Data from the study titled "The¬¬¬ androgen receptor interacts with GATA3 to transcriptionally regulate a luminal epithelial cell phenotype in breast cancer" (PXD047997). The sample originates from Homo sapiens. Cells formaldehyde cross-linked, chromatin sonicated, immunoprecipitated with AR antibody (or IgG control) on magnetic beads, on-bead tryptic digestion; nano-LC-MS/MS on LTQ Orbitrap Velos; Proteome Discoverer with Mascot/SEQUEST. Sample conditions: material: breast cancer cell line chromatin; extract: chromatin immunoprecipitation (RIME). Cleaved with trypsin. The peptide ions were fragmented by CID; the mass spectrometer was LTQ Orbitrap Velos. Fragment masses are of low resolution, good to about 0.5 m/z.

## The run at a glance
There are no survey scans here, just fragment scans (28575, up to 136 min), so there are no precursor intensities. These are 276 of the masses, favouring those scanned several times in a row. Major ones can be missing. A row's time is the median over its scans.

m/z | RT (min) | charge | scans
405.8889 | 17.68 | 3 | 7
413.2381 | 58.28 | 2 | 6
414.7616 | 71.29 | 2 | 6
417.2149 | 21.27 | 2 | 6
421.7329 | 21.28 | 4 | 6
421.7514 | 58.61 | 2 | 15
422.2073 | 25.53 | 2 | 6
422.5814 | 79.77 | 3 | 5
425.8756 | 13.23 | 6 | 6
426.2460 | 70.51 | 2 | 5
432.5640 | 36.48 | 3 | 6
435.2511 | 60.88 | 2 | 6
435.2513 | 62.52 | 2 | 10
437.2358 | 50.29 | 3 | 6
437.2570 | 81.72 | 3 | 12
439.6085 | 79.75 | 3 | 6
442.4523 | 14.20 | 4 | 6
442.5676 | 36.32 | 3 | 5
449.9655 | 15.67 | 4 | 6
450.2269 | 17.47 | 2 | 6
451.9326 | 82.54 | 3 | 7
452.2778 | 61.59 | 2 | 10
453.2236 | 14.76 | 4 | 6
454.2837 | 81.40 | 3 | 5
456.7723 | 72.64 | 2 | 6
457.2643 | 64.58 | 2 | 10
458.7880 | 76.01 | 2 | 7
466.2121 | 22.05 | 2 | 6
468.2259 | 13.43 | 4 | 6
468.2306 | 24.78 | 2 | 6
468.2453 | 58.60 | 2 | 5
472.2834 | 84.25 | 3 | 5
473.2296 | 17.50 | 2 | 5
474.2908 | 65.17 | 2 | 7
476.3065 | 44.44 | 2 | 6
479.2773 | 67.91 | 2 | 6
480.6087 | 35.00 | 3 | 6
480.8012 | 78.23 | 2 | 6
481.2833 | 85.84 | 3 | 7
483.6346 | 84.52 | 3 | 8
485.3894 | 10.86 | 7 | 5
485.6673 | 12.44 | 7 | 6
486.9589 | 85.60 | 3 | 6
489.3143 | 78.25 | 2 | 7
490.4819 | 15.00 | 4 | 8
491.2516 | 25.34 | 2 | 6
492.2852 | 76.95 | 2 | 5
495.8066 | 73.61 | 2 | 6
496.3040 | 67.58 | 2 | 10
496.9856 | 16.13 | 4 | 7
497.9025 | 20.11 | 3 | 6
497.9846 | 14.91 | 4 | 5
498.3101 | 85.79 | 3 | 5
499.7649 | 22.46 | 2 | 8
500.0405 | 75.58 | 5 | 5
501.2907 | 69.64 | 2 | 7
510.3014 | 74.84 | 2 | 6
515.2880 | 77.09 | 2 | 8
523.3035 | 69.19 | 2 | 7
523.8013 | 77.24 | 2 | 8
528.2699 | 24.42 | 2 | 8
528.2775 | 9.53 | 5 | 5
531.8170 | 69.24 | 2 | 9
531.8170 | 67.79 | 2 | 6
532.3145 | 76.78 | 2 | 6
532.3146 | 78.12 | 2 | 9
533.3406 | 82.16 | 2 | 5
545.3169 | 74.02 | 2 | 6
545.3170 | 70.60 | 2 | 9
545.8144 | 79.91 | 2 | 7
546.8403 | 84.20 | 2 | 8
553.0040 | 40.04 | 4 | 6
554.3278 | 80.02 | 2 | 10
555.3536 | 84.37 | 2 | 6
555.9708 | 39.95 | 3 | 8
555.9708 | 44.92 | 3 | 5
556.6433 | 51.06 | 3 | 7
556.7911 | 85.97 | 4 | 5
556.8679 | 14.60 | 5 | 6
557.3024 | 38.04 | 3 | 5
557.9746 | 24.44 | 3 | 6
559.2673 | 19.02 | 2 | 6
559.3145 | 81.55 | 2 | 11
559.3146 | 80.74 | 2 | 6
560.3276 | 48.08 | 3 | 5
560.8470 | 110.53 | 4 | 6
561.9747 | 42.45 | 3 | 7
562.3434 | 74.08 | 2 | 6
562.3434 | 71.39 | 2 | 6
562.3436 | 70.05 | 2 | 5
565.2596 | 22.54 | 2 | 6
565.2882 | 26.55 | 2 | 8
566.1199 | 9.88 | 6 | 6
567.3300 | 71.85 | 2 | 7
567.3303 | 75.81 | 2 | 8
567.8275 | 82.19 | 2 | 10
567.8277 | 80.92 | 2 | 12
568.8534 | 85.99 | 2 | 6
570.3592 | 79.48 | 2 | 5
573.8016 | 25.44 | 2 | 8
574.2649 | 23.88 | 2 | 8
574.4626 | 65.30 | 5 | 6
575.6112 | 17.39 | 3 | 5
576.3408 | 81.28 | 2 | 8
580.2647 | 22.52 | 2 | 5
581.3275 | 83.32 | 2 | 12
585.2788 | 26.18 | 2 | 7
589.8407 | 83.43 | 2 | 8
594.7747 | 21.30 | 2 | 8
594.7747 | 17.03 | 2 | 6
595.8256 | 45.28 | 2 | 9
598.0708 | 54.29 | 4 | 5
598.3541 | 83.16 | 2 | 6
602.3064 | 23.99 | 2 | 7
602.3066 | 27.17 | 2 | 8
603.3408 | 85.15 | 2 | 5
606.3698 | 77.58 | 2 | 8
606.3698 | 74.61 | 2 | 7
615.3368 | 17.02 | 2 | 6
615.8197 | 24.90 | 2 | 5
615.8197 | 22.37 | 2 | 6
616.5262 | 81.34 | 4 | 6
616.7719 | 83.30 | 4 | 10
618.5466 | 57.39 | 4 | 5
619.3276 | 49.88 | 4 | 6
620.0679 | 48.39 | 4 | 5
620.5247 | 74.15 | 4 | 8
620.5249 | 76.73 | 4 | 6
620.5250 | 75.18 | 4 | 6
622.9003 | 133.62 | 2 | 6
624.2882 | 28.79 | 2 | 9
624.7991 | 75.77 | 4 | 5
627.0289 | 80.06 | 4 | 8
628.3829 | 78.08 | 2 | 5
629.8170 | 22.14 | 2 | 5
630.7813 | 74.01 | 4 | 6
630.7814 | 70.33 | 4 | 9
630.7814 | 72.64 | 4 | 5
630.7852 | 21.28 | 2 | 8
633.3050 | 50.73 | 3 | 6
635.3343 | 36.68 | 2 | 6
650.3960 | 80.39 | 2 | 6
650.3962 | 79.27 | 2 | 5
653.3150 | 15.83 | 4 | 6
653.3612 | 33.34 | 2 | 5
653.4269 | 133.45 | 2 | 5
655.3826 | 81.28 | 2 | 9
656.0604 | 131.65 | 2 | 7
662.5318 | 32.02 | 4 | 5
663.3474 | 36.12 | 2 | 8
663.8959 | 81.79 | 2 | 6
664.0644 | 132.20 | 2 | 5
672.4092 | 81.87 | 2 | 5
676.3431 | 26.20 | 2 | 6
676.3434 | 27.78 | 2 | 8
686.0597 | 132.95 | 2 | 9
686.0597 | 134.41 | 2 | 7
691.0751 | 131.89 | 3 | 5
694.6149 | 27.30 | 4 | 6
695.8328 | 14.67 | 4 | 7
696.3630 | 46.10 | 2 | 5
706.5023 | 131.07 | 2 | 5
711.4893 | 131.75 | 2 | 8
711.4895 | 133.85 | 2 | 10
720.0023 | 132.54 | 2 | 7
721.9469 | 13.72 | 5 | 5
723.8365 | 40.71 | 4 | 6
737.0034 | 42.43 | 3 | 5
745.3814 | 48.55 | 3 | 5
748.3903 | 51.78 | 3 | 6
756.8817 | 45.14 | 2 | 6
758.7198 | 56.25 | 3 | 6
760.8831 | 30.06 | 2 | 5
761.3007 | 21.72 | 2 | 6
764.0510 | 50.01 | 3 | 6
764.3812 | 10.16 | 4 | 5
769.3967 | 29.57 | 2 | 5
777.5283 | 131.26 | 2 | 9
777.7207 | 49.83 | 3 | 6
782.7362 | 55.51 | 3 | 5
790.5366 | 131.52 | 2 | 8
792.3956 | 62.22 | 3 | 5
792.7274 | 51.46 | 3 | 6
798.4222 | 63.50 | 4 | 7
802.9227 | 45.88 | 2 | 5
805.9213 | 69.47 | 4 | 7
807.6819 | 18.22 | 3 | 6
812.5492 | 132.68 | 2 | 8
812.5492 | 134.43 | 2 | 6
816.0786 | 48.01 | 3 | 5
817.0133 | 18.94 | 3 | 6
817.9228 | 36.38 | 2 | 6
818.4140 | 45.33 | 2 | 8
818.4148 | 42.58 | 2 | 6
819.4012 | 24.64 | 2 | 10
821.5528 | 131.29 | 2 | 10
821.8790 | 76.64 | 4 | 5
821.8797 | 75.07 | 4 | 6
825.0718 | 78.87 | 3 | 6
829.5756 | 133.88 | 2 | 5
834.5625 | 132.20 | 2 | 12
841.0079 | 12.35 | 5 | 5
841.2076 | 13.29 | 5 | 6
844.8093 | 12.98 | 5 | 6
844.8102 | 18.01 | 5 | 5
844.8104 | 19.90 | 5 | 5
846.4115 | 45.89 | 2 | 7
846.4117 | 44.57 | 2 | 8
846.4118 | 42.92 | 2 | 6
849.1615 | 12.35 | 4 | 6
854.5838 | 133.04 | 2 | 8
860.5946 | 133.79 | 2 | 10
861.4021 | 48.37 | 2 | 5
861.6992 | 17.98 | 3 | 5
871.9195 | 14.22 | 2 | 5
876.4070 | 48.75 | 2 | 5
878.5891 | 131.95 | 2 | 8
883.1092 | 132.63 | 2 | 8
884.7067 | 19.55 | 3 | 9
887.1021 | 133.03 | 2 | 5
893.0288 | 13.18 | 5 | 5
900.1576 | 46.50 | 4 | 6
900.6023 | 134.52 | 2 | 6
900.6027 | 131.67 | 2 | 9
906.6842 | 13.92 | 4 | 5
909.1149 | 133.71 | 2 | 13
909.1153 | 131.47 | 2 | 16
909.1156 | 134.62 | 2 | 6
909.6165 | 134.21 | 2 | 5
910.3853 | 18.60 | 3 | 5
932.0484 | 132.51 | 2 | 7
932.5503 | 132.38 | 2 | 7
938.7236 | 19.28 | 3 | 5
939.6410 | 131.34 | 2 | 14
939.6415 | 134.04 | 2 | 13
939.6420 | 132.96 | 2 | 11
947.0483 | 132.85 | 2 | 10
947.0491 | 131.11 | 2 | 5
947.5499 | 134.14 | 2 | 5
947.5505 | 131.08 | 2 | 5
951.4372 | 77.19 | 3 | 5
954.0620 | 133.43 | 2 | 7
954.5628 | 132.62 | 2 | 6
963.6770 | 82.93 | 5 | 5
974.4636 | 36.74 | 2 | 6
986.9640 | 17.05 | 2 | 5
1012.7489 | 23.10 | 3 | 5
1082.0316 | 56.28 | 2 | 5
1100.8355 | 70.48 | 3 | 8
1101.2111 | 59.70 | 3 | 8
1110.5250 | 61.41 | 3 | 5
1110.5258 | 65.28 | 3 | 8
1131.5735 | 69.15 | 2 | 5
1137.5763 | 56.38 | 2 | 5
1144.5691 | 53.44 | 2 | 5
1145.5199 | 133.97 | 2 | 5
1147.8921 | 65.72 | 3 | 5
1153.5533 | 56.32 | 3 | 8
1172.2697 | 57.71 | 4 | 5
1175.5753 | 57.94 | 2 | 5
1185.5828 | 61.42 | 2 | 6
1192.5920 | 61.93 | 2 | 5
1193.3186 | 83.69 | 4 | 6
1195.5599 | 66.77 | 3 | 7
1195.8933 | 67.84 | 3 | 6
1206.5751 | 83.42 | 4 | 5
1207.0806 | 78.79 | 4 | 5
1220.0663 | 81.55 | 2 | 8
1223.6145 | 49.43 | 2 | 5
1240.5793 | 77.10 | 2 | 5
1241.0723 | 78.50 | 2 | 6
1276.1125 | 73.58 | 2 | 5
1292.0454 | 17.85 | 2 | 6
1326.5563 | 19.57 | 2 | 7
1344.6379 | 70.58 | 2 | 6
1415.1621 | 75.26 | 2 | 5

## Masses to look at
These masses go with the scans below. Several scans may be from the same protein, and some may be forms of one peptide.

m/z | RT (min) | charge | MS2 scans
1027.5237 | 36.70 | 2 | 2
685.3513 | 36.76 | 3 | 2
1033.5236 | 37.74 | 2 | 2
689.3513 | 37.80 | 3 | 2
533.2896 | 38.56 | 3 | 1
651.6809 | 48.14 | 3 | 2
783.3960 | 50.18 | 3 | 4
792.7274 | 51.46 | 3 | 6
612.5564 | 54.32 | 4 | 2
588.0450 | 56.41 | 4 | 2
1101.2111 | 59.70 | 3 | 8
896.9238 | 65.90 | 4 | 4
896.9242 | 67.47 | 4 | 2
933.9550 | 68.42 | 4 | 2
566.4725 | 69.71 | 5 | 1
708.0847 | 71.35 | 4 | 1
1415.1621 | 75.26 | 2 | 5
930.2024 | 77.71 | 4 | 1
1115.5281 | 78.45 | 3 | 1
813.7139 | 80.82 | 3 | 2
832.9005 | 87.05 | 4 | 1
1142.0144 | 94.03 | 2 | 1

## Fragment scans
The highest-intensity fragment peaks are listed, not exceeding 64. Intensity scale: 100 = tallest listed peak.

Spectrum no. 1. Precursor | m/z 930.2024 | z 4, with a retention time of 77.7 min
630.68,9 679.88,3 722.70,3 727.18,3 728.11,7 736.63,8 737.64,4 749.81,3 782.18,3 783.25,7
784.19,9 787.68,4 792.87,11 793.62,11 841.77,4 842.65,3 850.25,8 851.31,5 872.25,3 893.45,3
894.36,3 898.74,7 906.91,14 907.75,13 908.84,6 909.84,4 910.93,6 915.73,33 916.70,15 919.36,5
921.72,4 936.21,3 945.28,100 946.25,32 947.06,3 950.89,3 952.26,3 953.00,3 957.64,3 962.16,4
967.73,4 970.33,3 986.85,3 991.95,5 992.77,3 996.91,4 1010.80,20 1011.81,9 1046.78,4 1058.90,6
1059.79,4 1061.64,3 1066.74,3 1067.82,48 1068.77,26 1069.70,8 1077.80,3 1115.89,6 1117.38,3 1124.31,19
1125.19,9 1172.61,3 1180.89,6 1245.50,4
Fragment assignments:
630.68	y16³⁺
850.25	b14²⁺
915.73	b15²⁺
945.28	y16²⁺
1010.80	y17²⁺
1066.74	b9
1067.82	y18²⁺
1124.31	y19²⁺
Peptide: FNKDQQSAFYEILNMPNLNEEQRN[Deamidated]GFIQ[Deamidated]SLK
Certainty: toss-up
Other candidates: FNKDQQSAFYEILNMPN[Deamidated]LNEEQRN[Deamidated]GFIQSLK (long shot); FNKDQQSAFYEILNMPN[Deamidated]LNEEQRNGFIQ[Deamidated]SLK (long shot); FNKDQQSAFYEILNMPNLN[Deamidated]EEQRN[Deamidated]GFIQSLK (long shot)
From: Immunoglobulin G-binding protein A (spa, P38507, Staphylococcus aureus), a common contaminant, if the peptide is right

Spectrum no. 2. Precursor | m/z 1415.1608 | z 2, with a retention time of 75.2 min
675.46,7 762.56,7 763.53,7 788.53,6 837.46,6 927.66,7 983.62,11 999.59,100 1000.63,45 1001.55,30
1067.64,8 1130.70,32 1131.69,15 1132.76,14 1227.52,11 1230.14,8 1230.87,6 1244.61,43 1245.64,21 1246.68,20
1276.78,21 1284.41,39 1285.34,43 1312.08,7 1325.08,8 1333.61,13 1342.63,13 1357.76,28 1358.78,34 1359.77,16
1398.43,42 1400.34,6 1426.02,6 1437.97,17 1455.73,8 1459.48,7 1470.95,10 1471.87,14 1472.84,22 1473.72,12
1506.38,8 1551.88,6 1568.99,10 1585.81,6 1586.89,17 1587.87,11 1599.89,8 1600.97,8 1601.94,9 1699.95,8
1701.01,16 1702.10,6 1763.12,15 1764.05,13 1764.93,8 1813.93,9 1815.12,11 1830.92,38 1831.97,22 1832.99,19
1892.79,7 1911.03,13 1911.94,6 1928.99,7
Fragment assignments:
675.46	y5
762.56	b6
788.53	y6
999.59	y8
1000.63	y8 13C
1067.64	b9
1130.70	y9
1131.69	y9 13C
1244.61	y10
1245.64	y10 13C
1284.41	y21²⁺
1342.63	b11-NH3
1357.76	y11
1455.73	b12-NH3
1470.95	y12
1472.84	b12
1473.72	b12 13C
1585.81	b13
1599.89	y13
1600.97	y13 13C
1699.95	b14
1763.12	y14
1764.05	y14 13C
1813.93	b15-NH3
1815.12	b15-NH3 13C
1830.92	b15
1831.97	b15 13C
1911.03	b16-NH3
1911.94	b16-NH3 13C
Peptide: FN[Deamidated]KDQQSAFYEILNMPNLNEEQR
Certainty: toss-up
Other candidates: FNKDQQ[Deamidated]SAFYEILNMPNLNEEQR (long shot); FNKDQ[Deamidated]QSAFYEILNMPNLNEEQR (long shot)
From: Immunoglobulin G-binding protein A (spa, P38507, Staphylococcus aureus), a common contaminant

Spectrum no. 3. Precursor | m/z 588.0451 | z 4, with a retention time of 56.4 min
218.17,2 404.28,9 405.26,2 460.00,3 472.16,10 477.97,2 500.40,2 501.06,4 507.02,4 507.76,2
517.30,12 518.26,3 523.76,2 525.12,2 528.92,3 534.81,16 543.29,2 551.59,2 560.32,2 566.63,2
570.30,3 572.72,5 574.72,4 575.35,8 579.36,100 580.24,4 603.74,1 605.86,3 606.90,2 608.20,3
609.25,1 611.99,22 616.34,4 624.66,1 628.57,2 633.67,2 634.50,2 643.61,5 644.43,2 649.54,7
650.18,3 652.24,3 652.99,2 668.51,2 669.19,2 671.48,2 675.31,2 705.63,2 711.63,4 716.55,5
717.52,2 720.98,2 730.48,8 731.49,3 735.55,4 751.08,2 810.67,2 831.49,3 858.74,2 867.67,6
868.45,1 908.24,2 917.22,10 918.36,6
Fragment assignments:
404.28	y4
405.26	y4 13C
517.30	y5
518.26	y5 13C
616.34	y6
716.55	b13²⁺
730.48	y7
731.49	y7 13C
831.49	y8
917.22	b17²⁺
Peptide: N[Deamidated]GFIQSLKDDPSQSTNVLGEAK
Certainty: likely
Other candidates: NGFIQ[Deamidated]SLKDDPSQSTNVLGEAK (long shot)
From: Immunoglobulin G-binding protein A (spa, P38507, Staphylococcus aureus), a common contaminant, if the peptide is right

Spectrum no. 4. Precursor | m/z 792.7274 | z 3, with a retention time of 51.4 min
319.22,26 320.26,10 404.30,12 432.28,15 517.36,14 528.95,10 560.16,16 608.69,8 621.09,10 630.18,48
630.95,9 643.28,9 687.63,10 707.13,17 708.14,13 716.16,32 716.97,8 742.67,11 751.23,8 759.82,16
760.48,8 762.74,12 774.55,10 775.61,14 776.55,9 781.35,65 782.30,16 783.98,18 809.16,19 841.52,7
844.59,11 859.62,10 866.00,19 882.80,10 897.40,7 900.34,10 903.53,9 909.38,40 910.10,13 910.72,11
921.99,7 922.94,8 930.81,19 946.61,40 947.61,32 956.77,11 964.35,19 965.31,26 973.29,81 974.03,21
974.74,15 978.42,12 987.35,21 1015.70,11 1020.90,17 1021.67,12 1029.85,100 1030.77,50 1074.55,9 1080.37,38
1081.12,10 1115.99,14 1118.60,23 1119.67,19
Fragment assignments:
319.22	b3
404.30	y4
432.28	b4
517.36	y5
560.16	b5 or b10²⁺
608.69	b11²⁺
630.18	y12²⁺
687.63	y13²⁺
716.16	b13²⁺
751.23	b14-NH3²⁺
759.82	b14²⁺
760.48	b7
809.16	y15²⁺
841.52	y8-H2O
859.62	y8
909.38	y17²⁺
930.81	b17²⁺
946.61	y9
973.29	y18²⁺
987.35	b18²⁺
1015.70	b19²⁺
1029.85	y19²⁺
1074.55	y10
1080.37	b20²⁺
1115.99	b21²⁺
1118.60	b10
1119.67	b10 13C
Peptide: NGFIQSLKDDPSQST[Formyl]NVLGEAK
Certainty: likely
Other candidates: NGFIQSLKDDPSQS[Formyl]TNVLGEAK (long shot)
From: Immunoglobulin G-binding protein A (spa, P38507, Staphylococcus aureus), a common contaminant

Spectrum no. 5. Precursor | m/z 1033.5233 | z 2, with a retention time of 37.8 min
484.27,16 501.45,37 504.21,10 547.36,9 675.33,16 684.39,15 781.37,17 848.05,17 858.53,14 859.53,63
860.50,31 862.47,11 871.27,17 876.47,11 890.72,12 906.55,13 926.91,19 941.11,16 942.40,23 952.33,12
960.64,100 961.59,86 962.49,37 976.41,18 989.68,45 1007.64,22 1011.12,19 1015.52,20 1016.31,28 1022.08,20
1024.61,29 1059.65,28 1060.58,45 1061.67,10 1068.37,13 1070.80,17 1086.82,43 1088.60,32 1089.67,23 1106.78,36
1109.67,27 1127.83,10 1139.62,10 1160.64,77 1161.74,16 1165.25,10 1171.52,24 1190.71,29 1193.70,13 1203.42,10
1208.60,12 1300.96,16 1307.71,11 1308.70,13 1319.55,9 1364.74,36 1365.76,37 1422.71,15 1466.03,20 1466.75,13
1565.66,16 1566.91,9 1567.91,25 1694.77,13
Fragment assignments:
501.45	y5
675.33	y7
684.39	b7-H2O
859.53	y9
860.50	y9 13C
906.55	b9
960.64	y10
989.68	b10-H2O
1007.64	b10
1024.61	precursor-H2O²⁺
1059.65	y11
1088.60	b11-H2O
1089.67	b11-H2O 13C
1106.78	b11
1160.64	y12
1161.74	y12 13C
1307.71	y13
1364.74	y14
1365.76	y14 13C
1566.91	y16
Peptide: VPTTTTTGFTVTPSSSPGTAR
Certainty: near certain
Other candidates: none close
From: Mucin-5B (MUC5B, Q9HC84)

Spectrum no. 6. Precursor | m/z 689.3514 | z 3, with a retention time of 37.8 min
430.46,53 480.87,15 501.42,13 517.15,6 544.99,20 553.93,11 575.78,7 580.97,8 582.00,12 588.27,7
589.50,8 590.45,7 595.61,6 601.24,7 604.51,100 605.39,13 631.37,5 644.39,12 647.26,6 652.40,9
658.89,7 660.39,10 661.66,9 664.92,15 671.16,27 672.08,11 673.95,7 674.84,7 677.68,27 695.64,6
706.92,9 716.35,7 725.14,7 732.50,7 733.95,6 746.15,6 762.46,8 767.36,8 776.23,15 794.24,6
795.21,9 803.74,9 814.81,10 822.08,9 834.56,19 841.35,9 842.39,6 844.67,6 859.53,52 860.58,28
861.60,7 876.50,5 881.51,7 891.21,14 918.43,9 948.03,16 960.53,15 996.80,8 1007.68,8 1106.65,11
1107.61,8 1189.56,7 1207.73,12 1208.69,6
The same neutral mass as scan 5, in a different charge state and at about the same time. Recurring here: scan 5's b10, b11, y5, y9 and y10.
Fragment assignments:
430.46	y9²⁺
480.87	y10²⁺
501.42	y5
544.99	b11-H2O²⁺
553.93	b11²⁺
580.97	y12²⁺
604.51	b12²⁺
673.95	y14-H2O²⁺
762.46	y8
834.56	y17²⁺
859.53	y9
960.53	y10
1007.68	b10
1106.65	b11
1107.61	b11 13C
1207.73	b12
1208.69	b12 13C
Peptide: VPTTTTTGFTVTPSSSPGTAR
Certainty: very likely
Other candidates: none close
From: Mucin-5B (MUC5B, Q9HC84)

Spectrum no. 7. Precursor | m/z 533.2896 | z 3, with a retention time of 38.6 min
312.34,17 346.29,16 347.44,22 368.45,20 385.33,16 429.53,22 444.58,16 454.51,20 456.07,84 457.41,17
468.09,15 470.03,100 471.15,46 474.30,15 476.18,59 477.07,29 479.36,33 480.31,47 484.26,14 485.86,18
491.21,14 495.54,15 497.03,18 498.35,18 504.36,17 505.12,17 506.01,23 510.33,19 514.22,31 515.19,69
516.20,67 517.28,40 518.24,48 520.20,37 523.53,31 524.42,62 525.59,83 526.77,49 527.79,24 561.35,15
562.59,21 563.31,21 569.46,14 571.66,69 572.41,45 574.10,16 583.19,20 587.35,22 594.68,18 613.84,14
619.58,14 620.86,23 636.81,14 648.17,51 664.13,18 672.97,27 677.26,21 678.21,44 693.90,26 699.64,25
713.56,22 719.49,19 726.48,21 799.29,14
Fragment assignments:
456.07	y4
457.41	y9²⁺
485.86	y10²⁺
515.19	b12²⁺
569.46	y5
571.66	b13²⁺
713.56	y15²⁺
Peptide: ATPSSSPGTATALPALR
Certainty: very likely
Other candidates: none close
From: Mucin-5B (MUC5B, Q9HC84)

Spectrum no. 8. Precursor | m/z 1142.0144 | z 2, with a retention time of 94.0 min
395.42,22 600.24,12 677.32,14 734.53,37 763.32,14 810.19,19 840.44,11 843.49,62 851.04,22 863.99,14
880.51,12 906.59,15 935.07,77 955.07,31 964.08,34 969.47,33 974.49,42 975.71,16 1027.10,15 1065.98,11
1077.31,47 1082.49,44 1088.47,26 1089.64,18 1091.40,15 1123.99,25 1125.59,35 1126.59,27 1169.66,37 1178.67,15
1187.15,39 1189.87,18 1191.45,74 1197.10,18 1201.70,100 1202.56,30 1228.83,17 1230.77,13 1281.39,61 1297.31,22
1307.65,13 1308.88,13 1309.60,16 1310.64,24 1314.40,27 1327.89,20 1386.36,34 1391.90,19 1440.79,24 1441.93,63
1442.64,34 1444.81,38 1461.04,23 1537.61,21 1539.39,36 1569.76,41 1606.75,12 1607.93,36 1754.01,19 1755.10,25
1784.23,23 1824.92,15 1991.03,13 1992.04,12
Fragment assignments:
677.32	b6
840.44	b7
843.49	y7
969.47	b8
974.49	y8
1082.49	b9
1088.47	y9
1089.64	y9 13C
1178.67	b10-NH3
1201.70	y10
1202.56	y10 13C
1309.60	b11
1440.79	b12
1537.61	b13
1606.75	y13
1754.01	y14
1755.10	y14 13C
1824.92	y15
1991.03	b17-NH3
1992.04	b17-NH3 13C
Peptide: DQQSAFYEILNMPNLNEEQ
Certainty: near certain
Other candidates: none close
From: Immunoglobulin G-binding protein A (spa, P38507, Staphylococcus aureus), a common contaminant

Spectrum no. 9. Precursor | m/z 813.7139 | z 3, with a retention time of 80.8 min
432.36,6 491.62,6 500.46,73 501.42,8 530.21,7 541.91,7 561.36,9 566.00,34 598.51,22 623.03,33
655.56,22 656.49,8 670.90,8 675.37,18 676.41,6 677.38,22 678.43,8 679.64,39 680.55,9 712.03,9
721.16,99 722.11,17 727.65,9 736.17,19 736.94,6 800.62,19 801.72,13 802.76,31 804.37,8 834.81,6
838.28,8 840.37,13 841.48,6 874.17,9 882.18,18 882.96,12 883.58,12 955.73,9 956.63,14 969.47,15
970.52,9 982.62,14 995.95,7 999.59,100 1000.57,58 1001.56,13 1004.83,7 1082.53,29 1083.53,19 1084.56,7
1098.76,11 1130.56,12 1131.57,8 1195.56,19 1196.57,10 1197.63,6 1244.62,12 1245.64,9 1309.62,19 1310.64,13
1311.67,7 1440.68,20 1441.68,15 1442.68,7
Against scan 8, the neutral mass is about 156.11 Da heavier. The peaks in common include scan 8's b6, b7, b8, b9, b11 and b12. Moved by the same mass: that scan's y7 to 999.59 (y8 here), y8 to 1130.56 (y9 here), y9 to 1244.62 (y10 here).
Fragment assignments:
432.36	y3
500.46	y8²⁺
530.21	b5
541.91	b9²⁺
561.36	y4
566.00	y9²⁺
598.51	b10²⁺
623.03	y10²⁺
655.56	b11²⁺
675.37	y5
676.41	y5 13C
677.38	b6
678.43	b6 13C
679.64	y11²⁺
712.03	b12-H2O²⁺
721.16	b12²⁺
736.17	y12²⁺
800.62	y13²⁺
840.37	b7
841.48	b7 13C
874.17	b15-H2O²⁺
882.18	y14²⁺
955.73	y15²⁺
969.47	b8
970.52	b8 13C
999.59	y8
1000.57	y8 13C
1082.53	b9
1083.53	b9 13C
1098.76	y18²⁺
1130.56	y9
1131.57	y9 13C
1195.56	b10
1196.57	b10 13C
1244.62	y10
1245.64	y10 13C
1309.62	b11
1310.64	b11 13C
1440.68	b12
1441.68	b12 13C
Peptide: DQQSAFYEILNMPNLNEEQR
Certainty: near certain
Other candidates: none close
From: Immunoglobulin G-binding protein A (spa, P38507, Staphylococcus aureus), a common contaminant

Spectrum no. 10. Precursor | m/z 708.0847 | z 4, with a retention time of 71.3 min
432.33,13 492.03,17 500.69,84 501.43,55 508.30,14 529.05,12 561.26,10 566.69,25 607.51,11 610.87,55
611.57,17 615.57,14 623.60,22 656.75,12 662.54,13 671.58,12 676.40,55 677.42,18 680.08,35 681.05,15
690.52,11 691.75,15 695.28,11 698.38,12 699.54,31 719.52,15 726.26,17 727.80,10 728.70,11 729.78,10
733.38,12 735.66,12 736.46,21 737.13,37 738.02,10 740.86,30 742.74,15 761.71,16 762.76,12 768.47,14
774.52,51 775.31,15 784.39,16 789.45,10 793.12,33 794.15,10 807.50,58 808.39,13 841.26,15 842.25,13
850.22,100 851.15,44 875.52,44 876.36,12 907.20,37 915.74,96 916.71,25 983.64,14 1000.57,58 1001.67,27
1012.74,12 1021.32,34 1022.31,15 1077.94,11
Against scan 9, this peptide measures about 390.19 Da heavier. Recurring here: that scan's y3 and y4. Shifted by that mass, divided by the ion's charge: that scan's b10²⁺ to 793.12 (b13²⁺ here), b11²⁺ to 850.22 (b14²⁺ here).
Fragment assignments:
432.33	y3
561.26	y4
676.40	y5
677.42	y5 13C
680.08	y11²⁺ or b11²⁺
736.46	b12²⁺ or y12²⁺
789.45	y6
793.12	b13²⁺
850.22	b14²⁺
915.74	b15²⁺
1000.57	y8
1001.67	y8 13C
1021.32	b17²⁺
Peptide: FNKDQQSAFYEILNMPNLN[Deamidated]EEQR
Certainty: very likely
Other candidates: none close
From: Immunoglobulin G-binding protein A (spa, P38507, Staphylococcus aureus), a common contaminant

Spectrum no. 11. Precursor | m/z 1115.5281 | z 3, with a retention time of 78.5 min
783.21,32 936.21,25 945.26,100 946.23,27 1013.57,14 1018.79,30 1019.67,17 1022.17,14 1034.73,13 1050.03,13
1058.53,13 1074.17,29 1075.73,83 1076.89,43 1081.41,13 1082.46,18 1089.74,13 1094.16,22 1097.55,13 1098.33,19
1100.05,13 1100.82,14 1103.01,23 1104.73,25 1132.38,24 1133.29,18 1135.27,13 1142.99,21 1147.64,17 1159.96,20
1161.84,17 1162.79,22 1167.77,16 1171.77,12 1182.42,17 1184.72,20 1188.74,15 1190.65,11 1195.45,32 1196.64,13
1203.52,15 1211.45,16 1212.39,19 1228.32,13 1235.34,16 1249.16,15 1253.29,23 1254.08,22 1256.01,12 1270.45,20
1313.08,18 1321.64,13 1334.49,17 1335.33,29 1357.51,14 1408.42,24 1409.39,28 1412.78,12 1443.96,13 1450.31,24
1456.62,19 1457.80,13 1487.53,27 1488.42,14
Fragment assignments:
783.21	y13²⁺
945.26	y16²⁺
1018.79	y17²⁺
1075.73	y18²⁺
1082.46	b9
1188.74	y20²⁺
1195.45	b10
1196.64	b10 13C
1253.29	y21²⁺
1321.64	y11
1408.42	y23²⁺
1443.96	y24²⁺
1456.62	b12
1457.80	b12 13C
1487.53	y25²⁺
Peptide: DQQSAFYEILNM[Oxidation]PNLNEEQRN[Deamidated]GFIQ[Deamidated]SLK
Certainty: long shot
Other candidates: DQQSAFYEILNM[Oxidation]PN[Deamidated]LN[Deamidated]EEQRNGFIQSLK (long shot); DQQSAFYEILNM[Oxidation]PNLNEEQ[Deamidated]RN[Deamidated]GFIQSLK (long shot); DQQSAFYEILNM[Oxidation]PNLN[Deamidated]EEQRN[Deamidated]GFIQSLK (long shot)
From: Immunoglobulin G-binding protein A (spa, P38507, Staphylococcus aureus), a common contaminant, if the peptide is right

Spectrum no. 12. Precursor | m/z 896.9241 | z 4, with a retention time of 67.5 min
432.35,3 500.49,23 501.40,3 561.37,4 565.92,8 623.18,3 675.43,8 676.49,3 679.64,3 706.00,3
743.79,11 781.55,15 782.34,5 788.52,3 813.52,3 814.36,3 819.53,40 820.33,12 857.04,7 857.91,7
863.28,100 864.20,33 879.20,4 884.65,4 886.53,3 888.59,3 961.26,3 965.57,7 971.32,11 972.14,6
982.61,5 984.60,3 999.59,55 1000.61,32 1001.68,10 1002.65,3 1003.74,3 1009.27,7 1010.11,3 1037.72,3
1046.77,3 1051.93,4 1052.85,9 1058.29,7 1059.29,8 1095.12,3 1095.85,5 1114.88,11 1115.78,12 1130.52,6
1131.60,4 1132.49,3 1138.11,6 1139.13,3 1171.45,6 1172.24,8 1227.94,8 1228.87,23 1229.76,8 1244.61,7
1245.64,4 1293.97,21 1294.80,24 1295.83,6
Fragment assignments:
432.35	y3
500.49	y8²⁺
561.37	y4
675.43	y5
676.49	y5 13C
743.79	b19³⁺
788.52	y6
819.53	b21³⁺
999.59	y8
1000.61	y8 13C
1114.88	b19²⁺
1130.52	y9
1131.60	y9 13C
1293.97	b22²⁺
Peptide: ADAQQN[Deamidated]KFNKDQQSAFYEILNMPNLNEEQR
Certainty: long shot
Other candidates: ADAQQNKFN[Deamidated]KDQQSAFYEILNMPNLNEEQR (long shot); ADAQ[Deamidated]QNKFNKDQQSAFYEILNMPNLNEEQR (long shot); ADAQQ[Deamidated]NKFNKDQQSAFYEILNMPNLNEEQR (long shot)
From: Immunoglobulin G-binding protein A (spa, P38507, Staphylococcus aureus), a common contaminant, if the peptide is right

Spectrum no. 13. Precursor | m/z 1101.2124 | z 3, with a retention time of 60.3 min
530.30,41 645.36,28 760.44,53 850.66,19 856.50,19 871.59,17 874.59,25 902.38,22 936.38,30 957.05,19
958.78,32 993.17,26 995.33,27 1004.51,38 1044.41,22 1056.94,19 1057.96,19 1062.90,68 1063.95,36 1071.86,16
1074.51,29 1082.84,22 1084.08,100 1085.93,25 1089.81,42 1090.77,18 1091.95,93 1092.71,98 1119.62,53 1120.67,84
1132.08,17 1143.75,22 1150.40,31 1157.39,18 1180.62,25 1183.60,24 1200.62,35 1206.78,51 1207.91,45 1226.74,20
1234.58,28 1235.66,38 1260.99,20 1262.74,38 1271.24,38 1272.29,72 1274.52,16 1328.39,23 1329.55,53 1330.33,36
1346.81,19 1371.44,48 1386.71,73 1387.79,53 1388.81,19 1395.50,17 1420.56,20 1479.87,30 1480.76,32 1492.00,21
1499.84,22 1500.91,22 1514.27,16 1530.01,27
Fragment assignments:
530.30	y5
645.36	y6
760.44	y7
902.38	b17²⁺
936.38	y18²⁺
958.78	b18²⁺
1004.51	b9
1062.90	y30³⁺
1091.95	y21²⁺
1119.62	b10
1183.60	y11-NH3
1200.62	y11
1271.24	y24²⁺
1329.55	y12 or b25²⁺
1371.44	y26²⁺
1386.71	y13
1387.79	y13 13C
1492.00	y28²⁺
1499.84	y14
1500.91	y14 13C
1530.01	b29²⁺
Peptide: N[Deamidated]GFIQSLKDDPSQSANVLGEAQKLN[Deamidated]DSQAPK
Certainty: toss-up
Other candidates: N[Deamidated]GFIQSLKDDPSQSANVLGEAQ[Deamidated]KLNDSQAPK (long shot); N[Deamidated]GFIQSLKDDPSQSANVLGEAQKLNDSQ[Deamidated]APK (long shot)
From: Immunoglobulin G-binding protein A (spa, P38507, Staphylococcus aureus), a common contaminant, if the peptide is right

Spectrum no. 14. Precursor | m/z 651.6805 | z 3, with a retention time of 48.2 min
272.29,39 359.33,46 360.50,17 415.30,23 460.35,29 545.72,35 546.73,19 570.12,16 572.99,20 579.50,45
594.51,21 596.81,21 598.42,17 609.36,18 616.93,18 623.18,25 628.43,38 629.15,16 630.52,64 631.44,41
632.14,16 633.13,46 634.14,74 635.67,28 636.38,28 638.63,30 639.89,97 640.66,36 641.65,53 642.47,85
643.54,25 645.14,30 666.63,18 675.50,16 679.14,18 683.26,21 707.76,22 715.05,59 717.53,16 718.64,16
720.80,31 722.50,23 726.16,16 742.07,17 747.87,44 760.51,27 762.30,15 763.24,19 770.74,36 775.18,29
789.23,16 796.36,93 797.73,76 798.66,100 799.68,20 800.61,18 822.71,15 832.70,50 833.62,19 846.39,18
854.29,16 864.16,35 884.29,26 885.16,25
Fragment assignments:
272.29	y2
359.33	y3
460.35	y4
579.50	y11²⁺
629.15	y12²⁺
630.52	y6
715.05	y14²⁺
747.87	b16²⁺
796.36	b9
832.70	b18-H2O²⁺
846.39	y8
Peptide: APPASTTAVPTLSEGLTSPR
Certainty: very likely
Other candidates: none close
From: Mucin-5B (MUC5B, Q9HC84)

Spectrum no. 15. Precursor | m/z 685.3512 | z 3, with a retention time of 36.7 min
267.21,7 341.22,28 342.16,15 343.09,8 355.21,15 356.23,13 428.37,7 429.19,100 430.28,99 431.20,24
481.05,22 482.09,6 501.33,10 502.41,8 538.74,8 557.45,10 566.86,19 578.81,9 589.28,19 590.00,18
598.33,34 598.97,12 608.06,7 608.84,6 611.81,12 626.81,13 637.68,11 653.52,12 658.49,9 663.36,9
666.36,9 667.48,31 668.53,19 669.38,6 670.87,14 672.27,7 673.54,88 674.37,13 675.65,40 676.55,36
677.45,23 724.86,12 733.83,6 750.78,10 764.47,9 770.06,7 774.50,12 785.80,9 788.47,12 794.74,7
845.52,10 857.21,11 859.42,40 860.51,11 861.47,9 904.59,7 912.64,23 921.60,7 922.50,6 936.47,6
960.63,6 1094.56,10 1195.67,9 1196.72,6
Fragment assignments:
481.05	y10²⁺
501.33	y5
538.74	b11-H2O²⁺
566.86	y12²⁺
589.28	b12-H2O²⁺ or a6
598.33	b12²⁺
675.65	y7
724.86	b15-H2O²⁺
733.83	b15²⁺
770.06	y16²⁺
845.52	b18-H2O²⁺
859.42	y9
860.51	y9 13C
904.59	b9-H2O
912.64	y19-H2O²⁺
921.60	y19²⁺
960.63	y10
1094.56	b11
1195.67	b12
1196.72	b12 13C
Peptide: VLTTTTTGFTATPSSSPGTAR
Certainty: very likely
Other candidates: none close
From: Mucin-5B (MUC5B, Q9HC84)

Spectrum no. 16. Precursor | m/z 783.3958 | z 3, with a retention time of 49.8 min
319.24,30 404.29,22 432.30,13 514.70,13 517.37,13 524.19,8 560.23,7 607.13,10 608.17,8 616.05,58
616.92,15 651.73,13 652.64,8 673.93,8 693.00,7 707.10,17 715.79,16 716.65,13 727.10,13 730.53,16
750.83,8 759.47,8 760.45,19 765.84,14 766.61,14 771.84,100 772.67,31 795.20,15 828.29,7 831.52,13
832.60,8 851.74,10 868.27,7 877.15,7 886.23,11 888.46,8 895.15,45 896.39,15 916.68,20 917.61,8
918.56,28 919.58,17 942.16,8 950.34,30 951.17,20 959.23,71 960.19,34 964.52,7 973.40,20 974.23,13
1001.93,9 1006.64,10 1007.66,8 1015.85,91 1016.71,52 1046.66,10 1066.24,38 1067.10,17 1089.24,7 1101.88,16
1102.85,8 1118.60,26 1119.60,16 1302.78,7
Fragment assignments:
319.24	b3
404.29	y4
432.30	b4
517.37	y5
616.05	y12²⁺
651.73	b12²⁺
707.10	b13-H2O²⁺
715.79	b13²⁺
730.53	y7
759.47	b14²⁺
760.45	b7
795.20	y15²⁺
831.52	y8
832.60	y8 13C
851.74	y16²⁺
888.46	b8
895.15	y17²⁺
916.68	b17²⁺
918.56	y9
919.58	y9 13C
959.23	y18²⁺
1006.64	y19-H2O²⁺
1015.85	y19²⁺
1046.66	y10
1066.24	b20²⁺
1089.24	y20²⁺
1101.88	b21²⁺
1118.60	b10
1119.60	b10 13C
1302.78	b12
Peptide: NGFIQSLKDDPSQSTNVLGEAK
Certainty: near certain
Other candidates: none close
From: Immunoglobulin G-binding protein A (spa, P38507, Staphylococcus aureus), a common contaminant

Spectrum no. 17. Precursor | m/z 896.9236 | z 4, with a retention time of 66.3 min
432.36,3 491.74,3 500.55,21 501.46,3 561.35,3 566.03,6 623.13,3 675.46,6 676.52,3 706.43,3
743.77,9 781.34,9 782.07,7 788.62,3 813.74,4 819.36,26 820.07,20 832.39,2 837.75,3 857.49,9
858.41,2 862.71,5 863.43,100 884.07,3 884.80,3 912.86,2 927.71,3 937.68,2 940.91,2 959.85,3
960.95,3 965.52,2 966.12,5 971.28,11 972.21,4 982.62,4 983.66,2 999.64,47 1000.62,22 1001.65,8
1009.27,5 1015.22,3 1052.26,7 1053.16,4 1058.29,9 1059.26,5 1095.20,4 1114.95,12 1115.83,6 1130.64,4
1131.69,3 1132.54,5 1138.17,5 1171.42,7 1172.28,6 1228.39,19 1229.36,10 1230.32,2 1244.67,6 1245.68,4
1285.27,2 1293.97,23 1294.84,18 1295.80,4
Fragment assignments:
432.36	y3
500.55	y8²⁺
561.35	y4
675.46	y5
676.52	y5 13C
743.77	b19³⁺
781.34	b20³⁺
788.62	y6
819.36	b21³⁺
971.28	b25³⁺
999.64	y8
1000.62	y8 13C
1058.29	b18²⁺
1114.95	b19²⁺
1130.64	y9
1131.69	y9 13C
1228.39	b21²⁺
1293.97	b22²⁺
Peptide: ADAQQN[Deamidated]KFNKDQQSAFYEILNMPNLNEEQR
Certainty: long shot
Other candidates: ADAQQNKFN[Deamidated]KDQQSAFYEILNMPNLNEEQR (long shot); ADAQ[Deamidated]QNKFNKDQQSAFYEILNMPNLNEEQR (long shot); ADAQQNKFNKDQQ[Deamidated]SAFYEILNMPNLNEEQR (long shot)
From: Immunoglobulin G-binding protein A (spa, P38507, Staphylococcus aureus), a common contaminant, if the peptide is right

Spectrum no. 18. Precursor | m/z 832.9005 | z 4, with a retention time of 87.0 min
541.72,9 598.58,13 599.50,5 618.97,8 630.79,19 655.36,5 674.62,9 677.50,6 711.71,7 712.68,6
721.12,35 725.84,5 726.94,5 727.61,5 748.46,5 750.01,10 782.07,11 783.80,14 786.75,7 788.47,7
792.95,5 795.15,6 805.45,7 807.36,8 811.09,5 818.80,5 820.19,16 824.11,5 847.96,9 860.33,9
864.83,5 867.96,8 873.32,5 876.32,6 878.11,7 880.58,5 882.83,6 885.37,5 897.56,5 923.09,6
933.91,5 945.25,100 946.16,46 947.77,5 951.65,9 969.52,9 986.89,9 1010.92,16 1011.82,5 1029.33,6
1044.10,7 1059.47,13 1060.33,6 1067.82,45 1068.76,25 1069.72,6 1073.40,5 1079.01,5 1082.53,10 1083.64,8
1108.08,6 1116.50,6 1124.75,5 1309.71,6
Fragment assignments:
541.72	b9²⁺
721.12	b12²⁺
750.01	y19³⁺
945.25	y16²⁺
969.52	b8
986.89	y25³⁺
1010.92	y17²⁺
1067.82	y18²⁺
1082.53	b9
1083.64	b9 13C
1309.71	b11
Peptide: DQQSAFYEILNMPNLNEEQRN[Deamidated]GFIQ[Deamidated]SLK
Certainty: long shot
Other candidates: DQQSAFYEILNMPNLNEEQ[Deamidated]RN[Deamidated]GFIQSLK (long shot); DQQSAFYEILNMPNLN[Deamidated]EEQRN[Deamidated]GFIQSLK (long shot); DQQSAFYEILNMPN[Deamidated]LNEEQRN[Deamidated]GFIQSLK (long shot)
From: Immunoglobulin G-binding protein A (spa, P38507, Staphylococcus aureus), a common contaminant, if the peptide is right

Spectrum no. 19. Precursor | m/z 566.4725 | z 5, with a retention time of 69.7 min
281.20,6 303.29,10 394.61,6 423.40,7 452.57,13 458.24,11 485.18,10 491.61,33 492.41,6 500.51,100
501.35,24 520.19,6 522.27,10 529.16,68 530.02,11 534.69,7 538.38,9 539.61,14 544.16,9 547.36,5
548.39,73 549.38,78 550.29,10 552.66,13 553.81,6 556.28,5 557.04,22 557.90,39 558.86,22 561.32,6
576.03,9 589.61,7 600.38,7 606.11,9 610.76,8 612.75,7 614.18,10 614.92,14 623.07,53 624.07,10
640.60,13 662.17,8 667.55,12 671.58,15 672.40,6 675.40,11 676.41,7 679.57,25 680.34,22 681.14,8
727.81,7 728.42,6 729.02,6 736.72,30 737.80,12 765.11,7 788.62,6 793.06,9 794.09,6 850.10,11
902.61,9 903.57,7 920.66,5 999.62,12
Relative to scan 10, the neutral mass is about 0.98 Da lighter. Recurring here: that scan's b13²⁺, b14²⁺ and y4.
Fragment assignments:
281.20	y4²⁺
303.29	y2
500.51	y8²⁺
544.16	y4-NH3
561.32	y4
623.07	y10²⁺
675.40	y5
679.57	y11²⁺
736.72	b12²⁺
793.06	b13²⁺
850.10	b14²⁺
902.61	y7
903.57	y7 13C
999.62	y8
Peptide: FNKDQQSAFYEILNMPNLNEEQR
Certainty: near certain
Other candidates: none close
From: Immunoglobulin G-binding protein A (spa, P38507, Staphylococcus aureus), a common contaminant

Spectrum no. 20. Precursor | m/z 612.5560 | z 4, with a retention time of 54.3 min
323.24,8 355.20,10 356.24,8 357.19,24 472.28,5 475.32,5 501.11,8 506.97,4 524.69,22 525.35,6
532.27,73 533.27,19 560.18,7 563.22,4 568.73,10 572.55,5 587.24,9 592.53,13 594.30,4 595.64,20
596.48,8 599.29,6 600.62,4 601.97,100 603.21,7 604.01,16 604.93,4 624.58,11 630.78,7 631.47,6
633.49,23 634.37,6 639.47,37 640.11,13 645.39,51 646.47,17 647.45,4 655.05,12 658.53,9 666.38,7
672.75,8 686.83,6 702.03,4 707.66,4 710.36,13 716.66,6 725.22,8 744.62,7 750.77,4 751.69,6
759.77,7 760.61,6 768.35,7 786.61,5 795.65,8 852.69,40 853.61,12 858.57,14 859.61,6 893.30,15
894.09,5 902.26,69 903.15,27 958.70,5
Fragment assignments:
323.24	y6²⁺
475.32	y4
532.27	y5
533.27	y5 13C
645.39	y6
646.47	y6 13C
672.75	y19³⁺
710.36	y20³⁺
795.65	b15²⁺
852.69	b16²⁺
858.57	y8
859.61	y8 13C
902.26	b17²⁺
958.70	b18²⁺
Peptide: N[Deamidated]GFIQSLKDDPSQSANVLGEAQK
Certainty: likely
Other candidates: NGFIQSLKDDPSQ[Deamidated]SANVLGEAQK (long shot); NGFIQ[Deamidated]SLKDDPSQSANVLGEAQK (long shot)
From: Immunoglobulin G-binding protein A (spa, P38507, Staphylococcus aureus), a common contaminant

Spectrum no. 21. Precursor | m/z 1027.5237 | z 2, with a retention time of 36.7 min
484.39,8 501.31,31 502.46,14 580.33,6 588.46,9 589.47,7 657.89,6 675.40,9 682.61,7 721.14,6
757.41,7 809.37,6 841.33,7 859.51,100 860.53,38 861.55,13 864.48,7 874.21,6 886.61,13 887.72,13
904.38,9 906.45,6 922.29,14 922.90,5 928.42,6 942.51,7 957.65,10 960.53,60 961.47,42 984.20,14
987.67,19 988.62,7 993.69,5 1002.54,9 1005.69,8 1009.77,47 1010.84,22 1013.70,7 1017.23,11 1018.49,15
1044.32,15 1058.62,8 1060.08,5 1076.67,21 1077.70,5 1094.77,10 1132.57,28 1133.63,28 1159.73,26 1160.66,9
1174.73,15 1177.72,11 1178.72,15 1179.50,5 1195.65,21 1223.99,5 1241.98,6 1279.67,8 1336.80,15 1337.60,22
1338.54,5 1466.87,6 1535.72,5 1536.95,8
Same neutral mass as scan 15, in a different charge state and at about the same time. The peaks in common include that scan's b12, y5, y7, y9 and y10.
Fragment assignments:
501.31	y5
588.46	y6
675.40	y7
757.41	b8-H2O
859.51	y9
860.53	y9 13C
904.38	b9-H2O
942.51	y10-H2O
960.53	y10
961.47	y10 13C
1005.69	b10-H2O
1018.49	precursor-H2O²⁺
1076.67	b11-H2O
1077.70	b11-H2O 13C
1132.57	y12
1177.72	b12-H2O
1195.65	b12
1279.67	y13
1336.80	y14
1466.87	b15
1535.72	b16-H2O
Peptide: VLTTTTTGFTATPSSSPGTAR
Certainty: very likely
Other candidates: none close
From: Mucin-5B (MUC5B, Q9HC84)

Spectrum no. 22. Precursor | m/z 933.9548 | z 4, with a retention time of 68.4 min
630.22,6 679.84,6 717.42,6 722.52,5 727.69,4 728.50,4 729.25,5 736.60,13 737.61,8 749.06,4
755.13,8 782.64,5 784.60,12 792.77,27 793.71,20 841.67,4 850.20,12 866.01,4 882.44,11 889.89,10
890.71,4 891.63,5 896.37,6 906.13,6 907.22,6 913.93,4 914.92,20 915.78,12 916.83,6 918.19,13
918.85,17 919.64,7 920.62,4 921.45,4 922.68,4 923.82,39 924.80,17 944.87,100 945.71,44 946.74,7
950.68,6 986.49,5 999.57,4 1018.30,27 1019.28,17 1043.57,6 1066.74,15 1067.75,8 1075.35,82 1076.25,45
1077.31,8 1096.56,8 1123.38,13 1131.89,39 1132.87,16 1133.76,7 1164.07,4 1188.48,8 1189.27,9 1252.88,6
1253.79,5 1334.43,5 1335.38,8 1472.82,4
Relative to scan 19, the neutral mass is about 904.46 Da heavier. The peaks in common include that scan's b12²⁺ and b14²⁺. Shifted by that mass, divided by the ion's charge: that scan's y10²⁺ to 1075.35 (y18²⁺ here), y11²⁺ to 1131.89 (y19²⁺ here).
Fragment assignments:
679.84	b11²⁺
736.60	b12²⁺
850.20	b14²⁺
889.89	y22³⁺
923.82	b15²⁺
944.87	y16²⁺
1018.30	y17²⁺
1075.35	y18²⁺
1131.89	y19²⁺
1188.48	y20²⁺
1252.88	y21²⁺
1334.43	y22²⁺
Peptide: FNKDQQSAFYEILNM[Oxidation]PNLNEEQRN[Deamidated]GFIQSLK
Certainty: toss-up
Other candidates: FNKDQQSAFYEILNM[Oxidation]PNLNEEQRNGFIQ[Deamidated]SLK (long shot); FNKDQQSAFYEILNM[Oxidation]PNLN[Deamidated]EEQRNGFIQSLK (long shot)
From: Immunoglobulin G-binding protein A (spa, P38507, Staphylococcus aureus), a common contaminant, if the peptide is right

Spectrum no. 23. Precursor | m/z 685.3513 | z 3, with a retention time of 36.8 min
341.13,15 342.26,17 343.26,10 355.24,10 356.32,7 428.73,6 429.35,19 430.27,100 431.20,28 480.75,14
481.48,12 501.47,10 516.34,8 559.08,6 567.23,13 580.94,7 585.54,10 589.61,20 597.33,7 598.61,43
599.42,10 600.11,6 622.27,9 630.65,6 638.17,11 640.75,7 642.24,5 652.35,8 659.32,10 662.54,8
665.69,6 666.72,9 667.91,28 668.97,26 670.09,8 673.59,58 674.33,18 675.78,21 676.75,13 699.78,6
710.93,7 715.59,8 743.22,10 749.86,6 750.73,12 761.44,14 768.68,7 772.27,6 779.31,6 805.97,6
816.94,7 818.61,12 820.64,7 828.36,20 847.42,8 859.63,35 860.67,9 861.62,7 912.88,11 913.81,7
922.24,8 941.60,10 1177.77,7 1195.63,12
Same precursor as scan 15 and at about the same time. Shared peaks include scan 15's b12, b12²⁺, y5, y9 and y12²⁺.
Fragment assignments:
430.27	y9²⁺
501.47	y5
567.23	y12²⁺
589.61	b12-H2O²⁺ or a6
598.61	b12²⁺
638.17	b13-H2O²⁺
640.75	y13²⁺
768.68	b16-H2O²⁺
820.64	y17²⁺
859.63	y9
860.67	y9 13C
1177.77	b12-H2O
1195.63	b12
Peptide: VLTTTTTGFTATPSSSPGTAR
Certainty: very likely
Other candidates: none close
From: Mucin-5B (MUC5B, Q9HC84)

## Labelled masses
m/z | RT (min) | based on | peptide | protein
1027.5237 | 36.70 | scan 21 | VLTTTTTGFTATPSSSPGTAR | MUC5B
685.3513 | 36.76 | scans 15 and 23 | VLTTTTTGFTATPSSSPGTAR | MUC5B
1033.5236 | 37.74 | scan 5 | VPTTTTTGFTVTPSSSPGTAR | MUC5B
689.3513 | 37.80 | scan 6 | VPTTTTTGFTVTPSSSPGTAR | MUC5B
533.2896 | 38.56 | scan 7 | ATPSSSPGTATALPALR | MUC5B
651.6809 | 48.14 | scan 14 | APPASTTAVPTLSEGLTSPR | MUC5B
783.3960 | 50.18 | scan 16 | NGFIQSLKDDPSQSTNVLGEAK | spa of Staphylococcus aureus, a contaminant
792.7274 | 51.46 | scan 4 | NGFIQSLKDDPSQST[Formyl]NVLGEAK (site uncertain) | spa of Staphylococcus aureus, a contaminant
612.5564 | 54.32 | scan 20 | N[Deamidated]GFIQSLKDDPSQSANVLGEAQK (site uncertain) | spa of Staphylococcus aureus, a contaminant
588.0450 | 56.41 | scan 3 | N[Deamidated]GFIQSLKDDPSQSTNVLGEAK (uncertain) | spa of Staphylococcus aureus, a contaminant, if the peptide is right
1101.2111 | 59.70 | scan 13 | N[Deamidated]GFIQSLKDDPSQSANVLGEAQKLN[Deamidated]DSQAPK (uncertain) | spa of Staphylococcus aureus, a contaminant, if the peptide is right
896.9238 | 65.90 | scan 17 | ADAQQN[Deamidated]KFNKDQQSAFYEILNMPNLNEEQR (only a guess) | spa of Staphylococcus aureus, a contaminant, if the peptide is right
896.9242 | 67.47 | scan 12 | ADAQQN[Deamidated]KFNKDQQSAFYEILNMPNLNEEQR (only a guess) | spa of Staphylococcus aureus, a contaminant, if the peptide is right
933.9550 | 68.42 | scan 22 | FNKDQQSAFYEILNM[Oxidation]PNLNEEQRN[Deamidated]GFIQSLK (uncertain) | spa of Staphylococcus aureus, a contaminant, if the peptide is right
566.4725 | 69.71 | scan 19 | FNKDQQSAFYEILNMPNLNEEQR | spa of Staphylococcus aureus, a contaminant
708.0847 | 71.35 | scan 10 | FNKDQQSAFYEILNMPNLN[Deamidated]EEQR | spa of Staphylococcus aureus, a contaminant
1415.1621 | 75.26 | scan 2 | FN[Deamidated]KDQQSAFYEILNMPNLNEEQR (site uncertain) | spa of Staphylococcus aureus, a contaminant
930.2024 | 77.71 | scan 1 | FNKDQQSAFYEILNMPNLNEEQRN[Deamidated]GFIQ[Deamidated]SLK (only a guess) | spa of Staphylococcus aureus, a contaminant, if the peptide is right
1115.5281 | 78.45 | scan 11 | DQQSAFYEILNM[Oxidation]PNLNEEQRN[Deamidated]GFIQ[Deamidated]SLK (only a guess) | spa of Staphylococcus aureus, a contaminant, if the peptide is right
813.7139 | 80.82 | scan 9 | DQQSAFYEILNMPNLNEEQR | spa of Staphylococcus aureus, a contaminant
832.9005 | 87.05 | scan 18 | DQQSAFYEILNMPNLNEEQRN[Deamidated]GFIQ[Deamidated]SLK (only a guess) | spa of Staphylococcus aureus, a contaminant, if the peptide is right
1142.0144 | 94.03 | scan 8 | DQQSAFYEILNMPNLNEEQ | spa of Staphylococcus aureus, a contaminant

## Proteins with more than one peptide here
- Scans 2, 4, 8, 9, 10, 16, 19 and 20: 5 peptides of Immunoglobulin G-binding protein A (spa, P38507, Staphylococcus aureus), a common contaminant. These scans cover residues 62-84 and 100-144 of its 508 residues. Scans 1, 3, 11, 12, 13, 17, 18 and 22 may belong here too.
- Scans 5, 6, 7, 14, 15, 21 and 23: 4 peptides of Mucin-5B (MUC5B, Q9HC84). These scans cover residues 1642-1661, 1953-1969, 2608-2628 and 3865-3885 of its 5762 residues.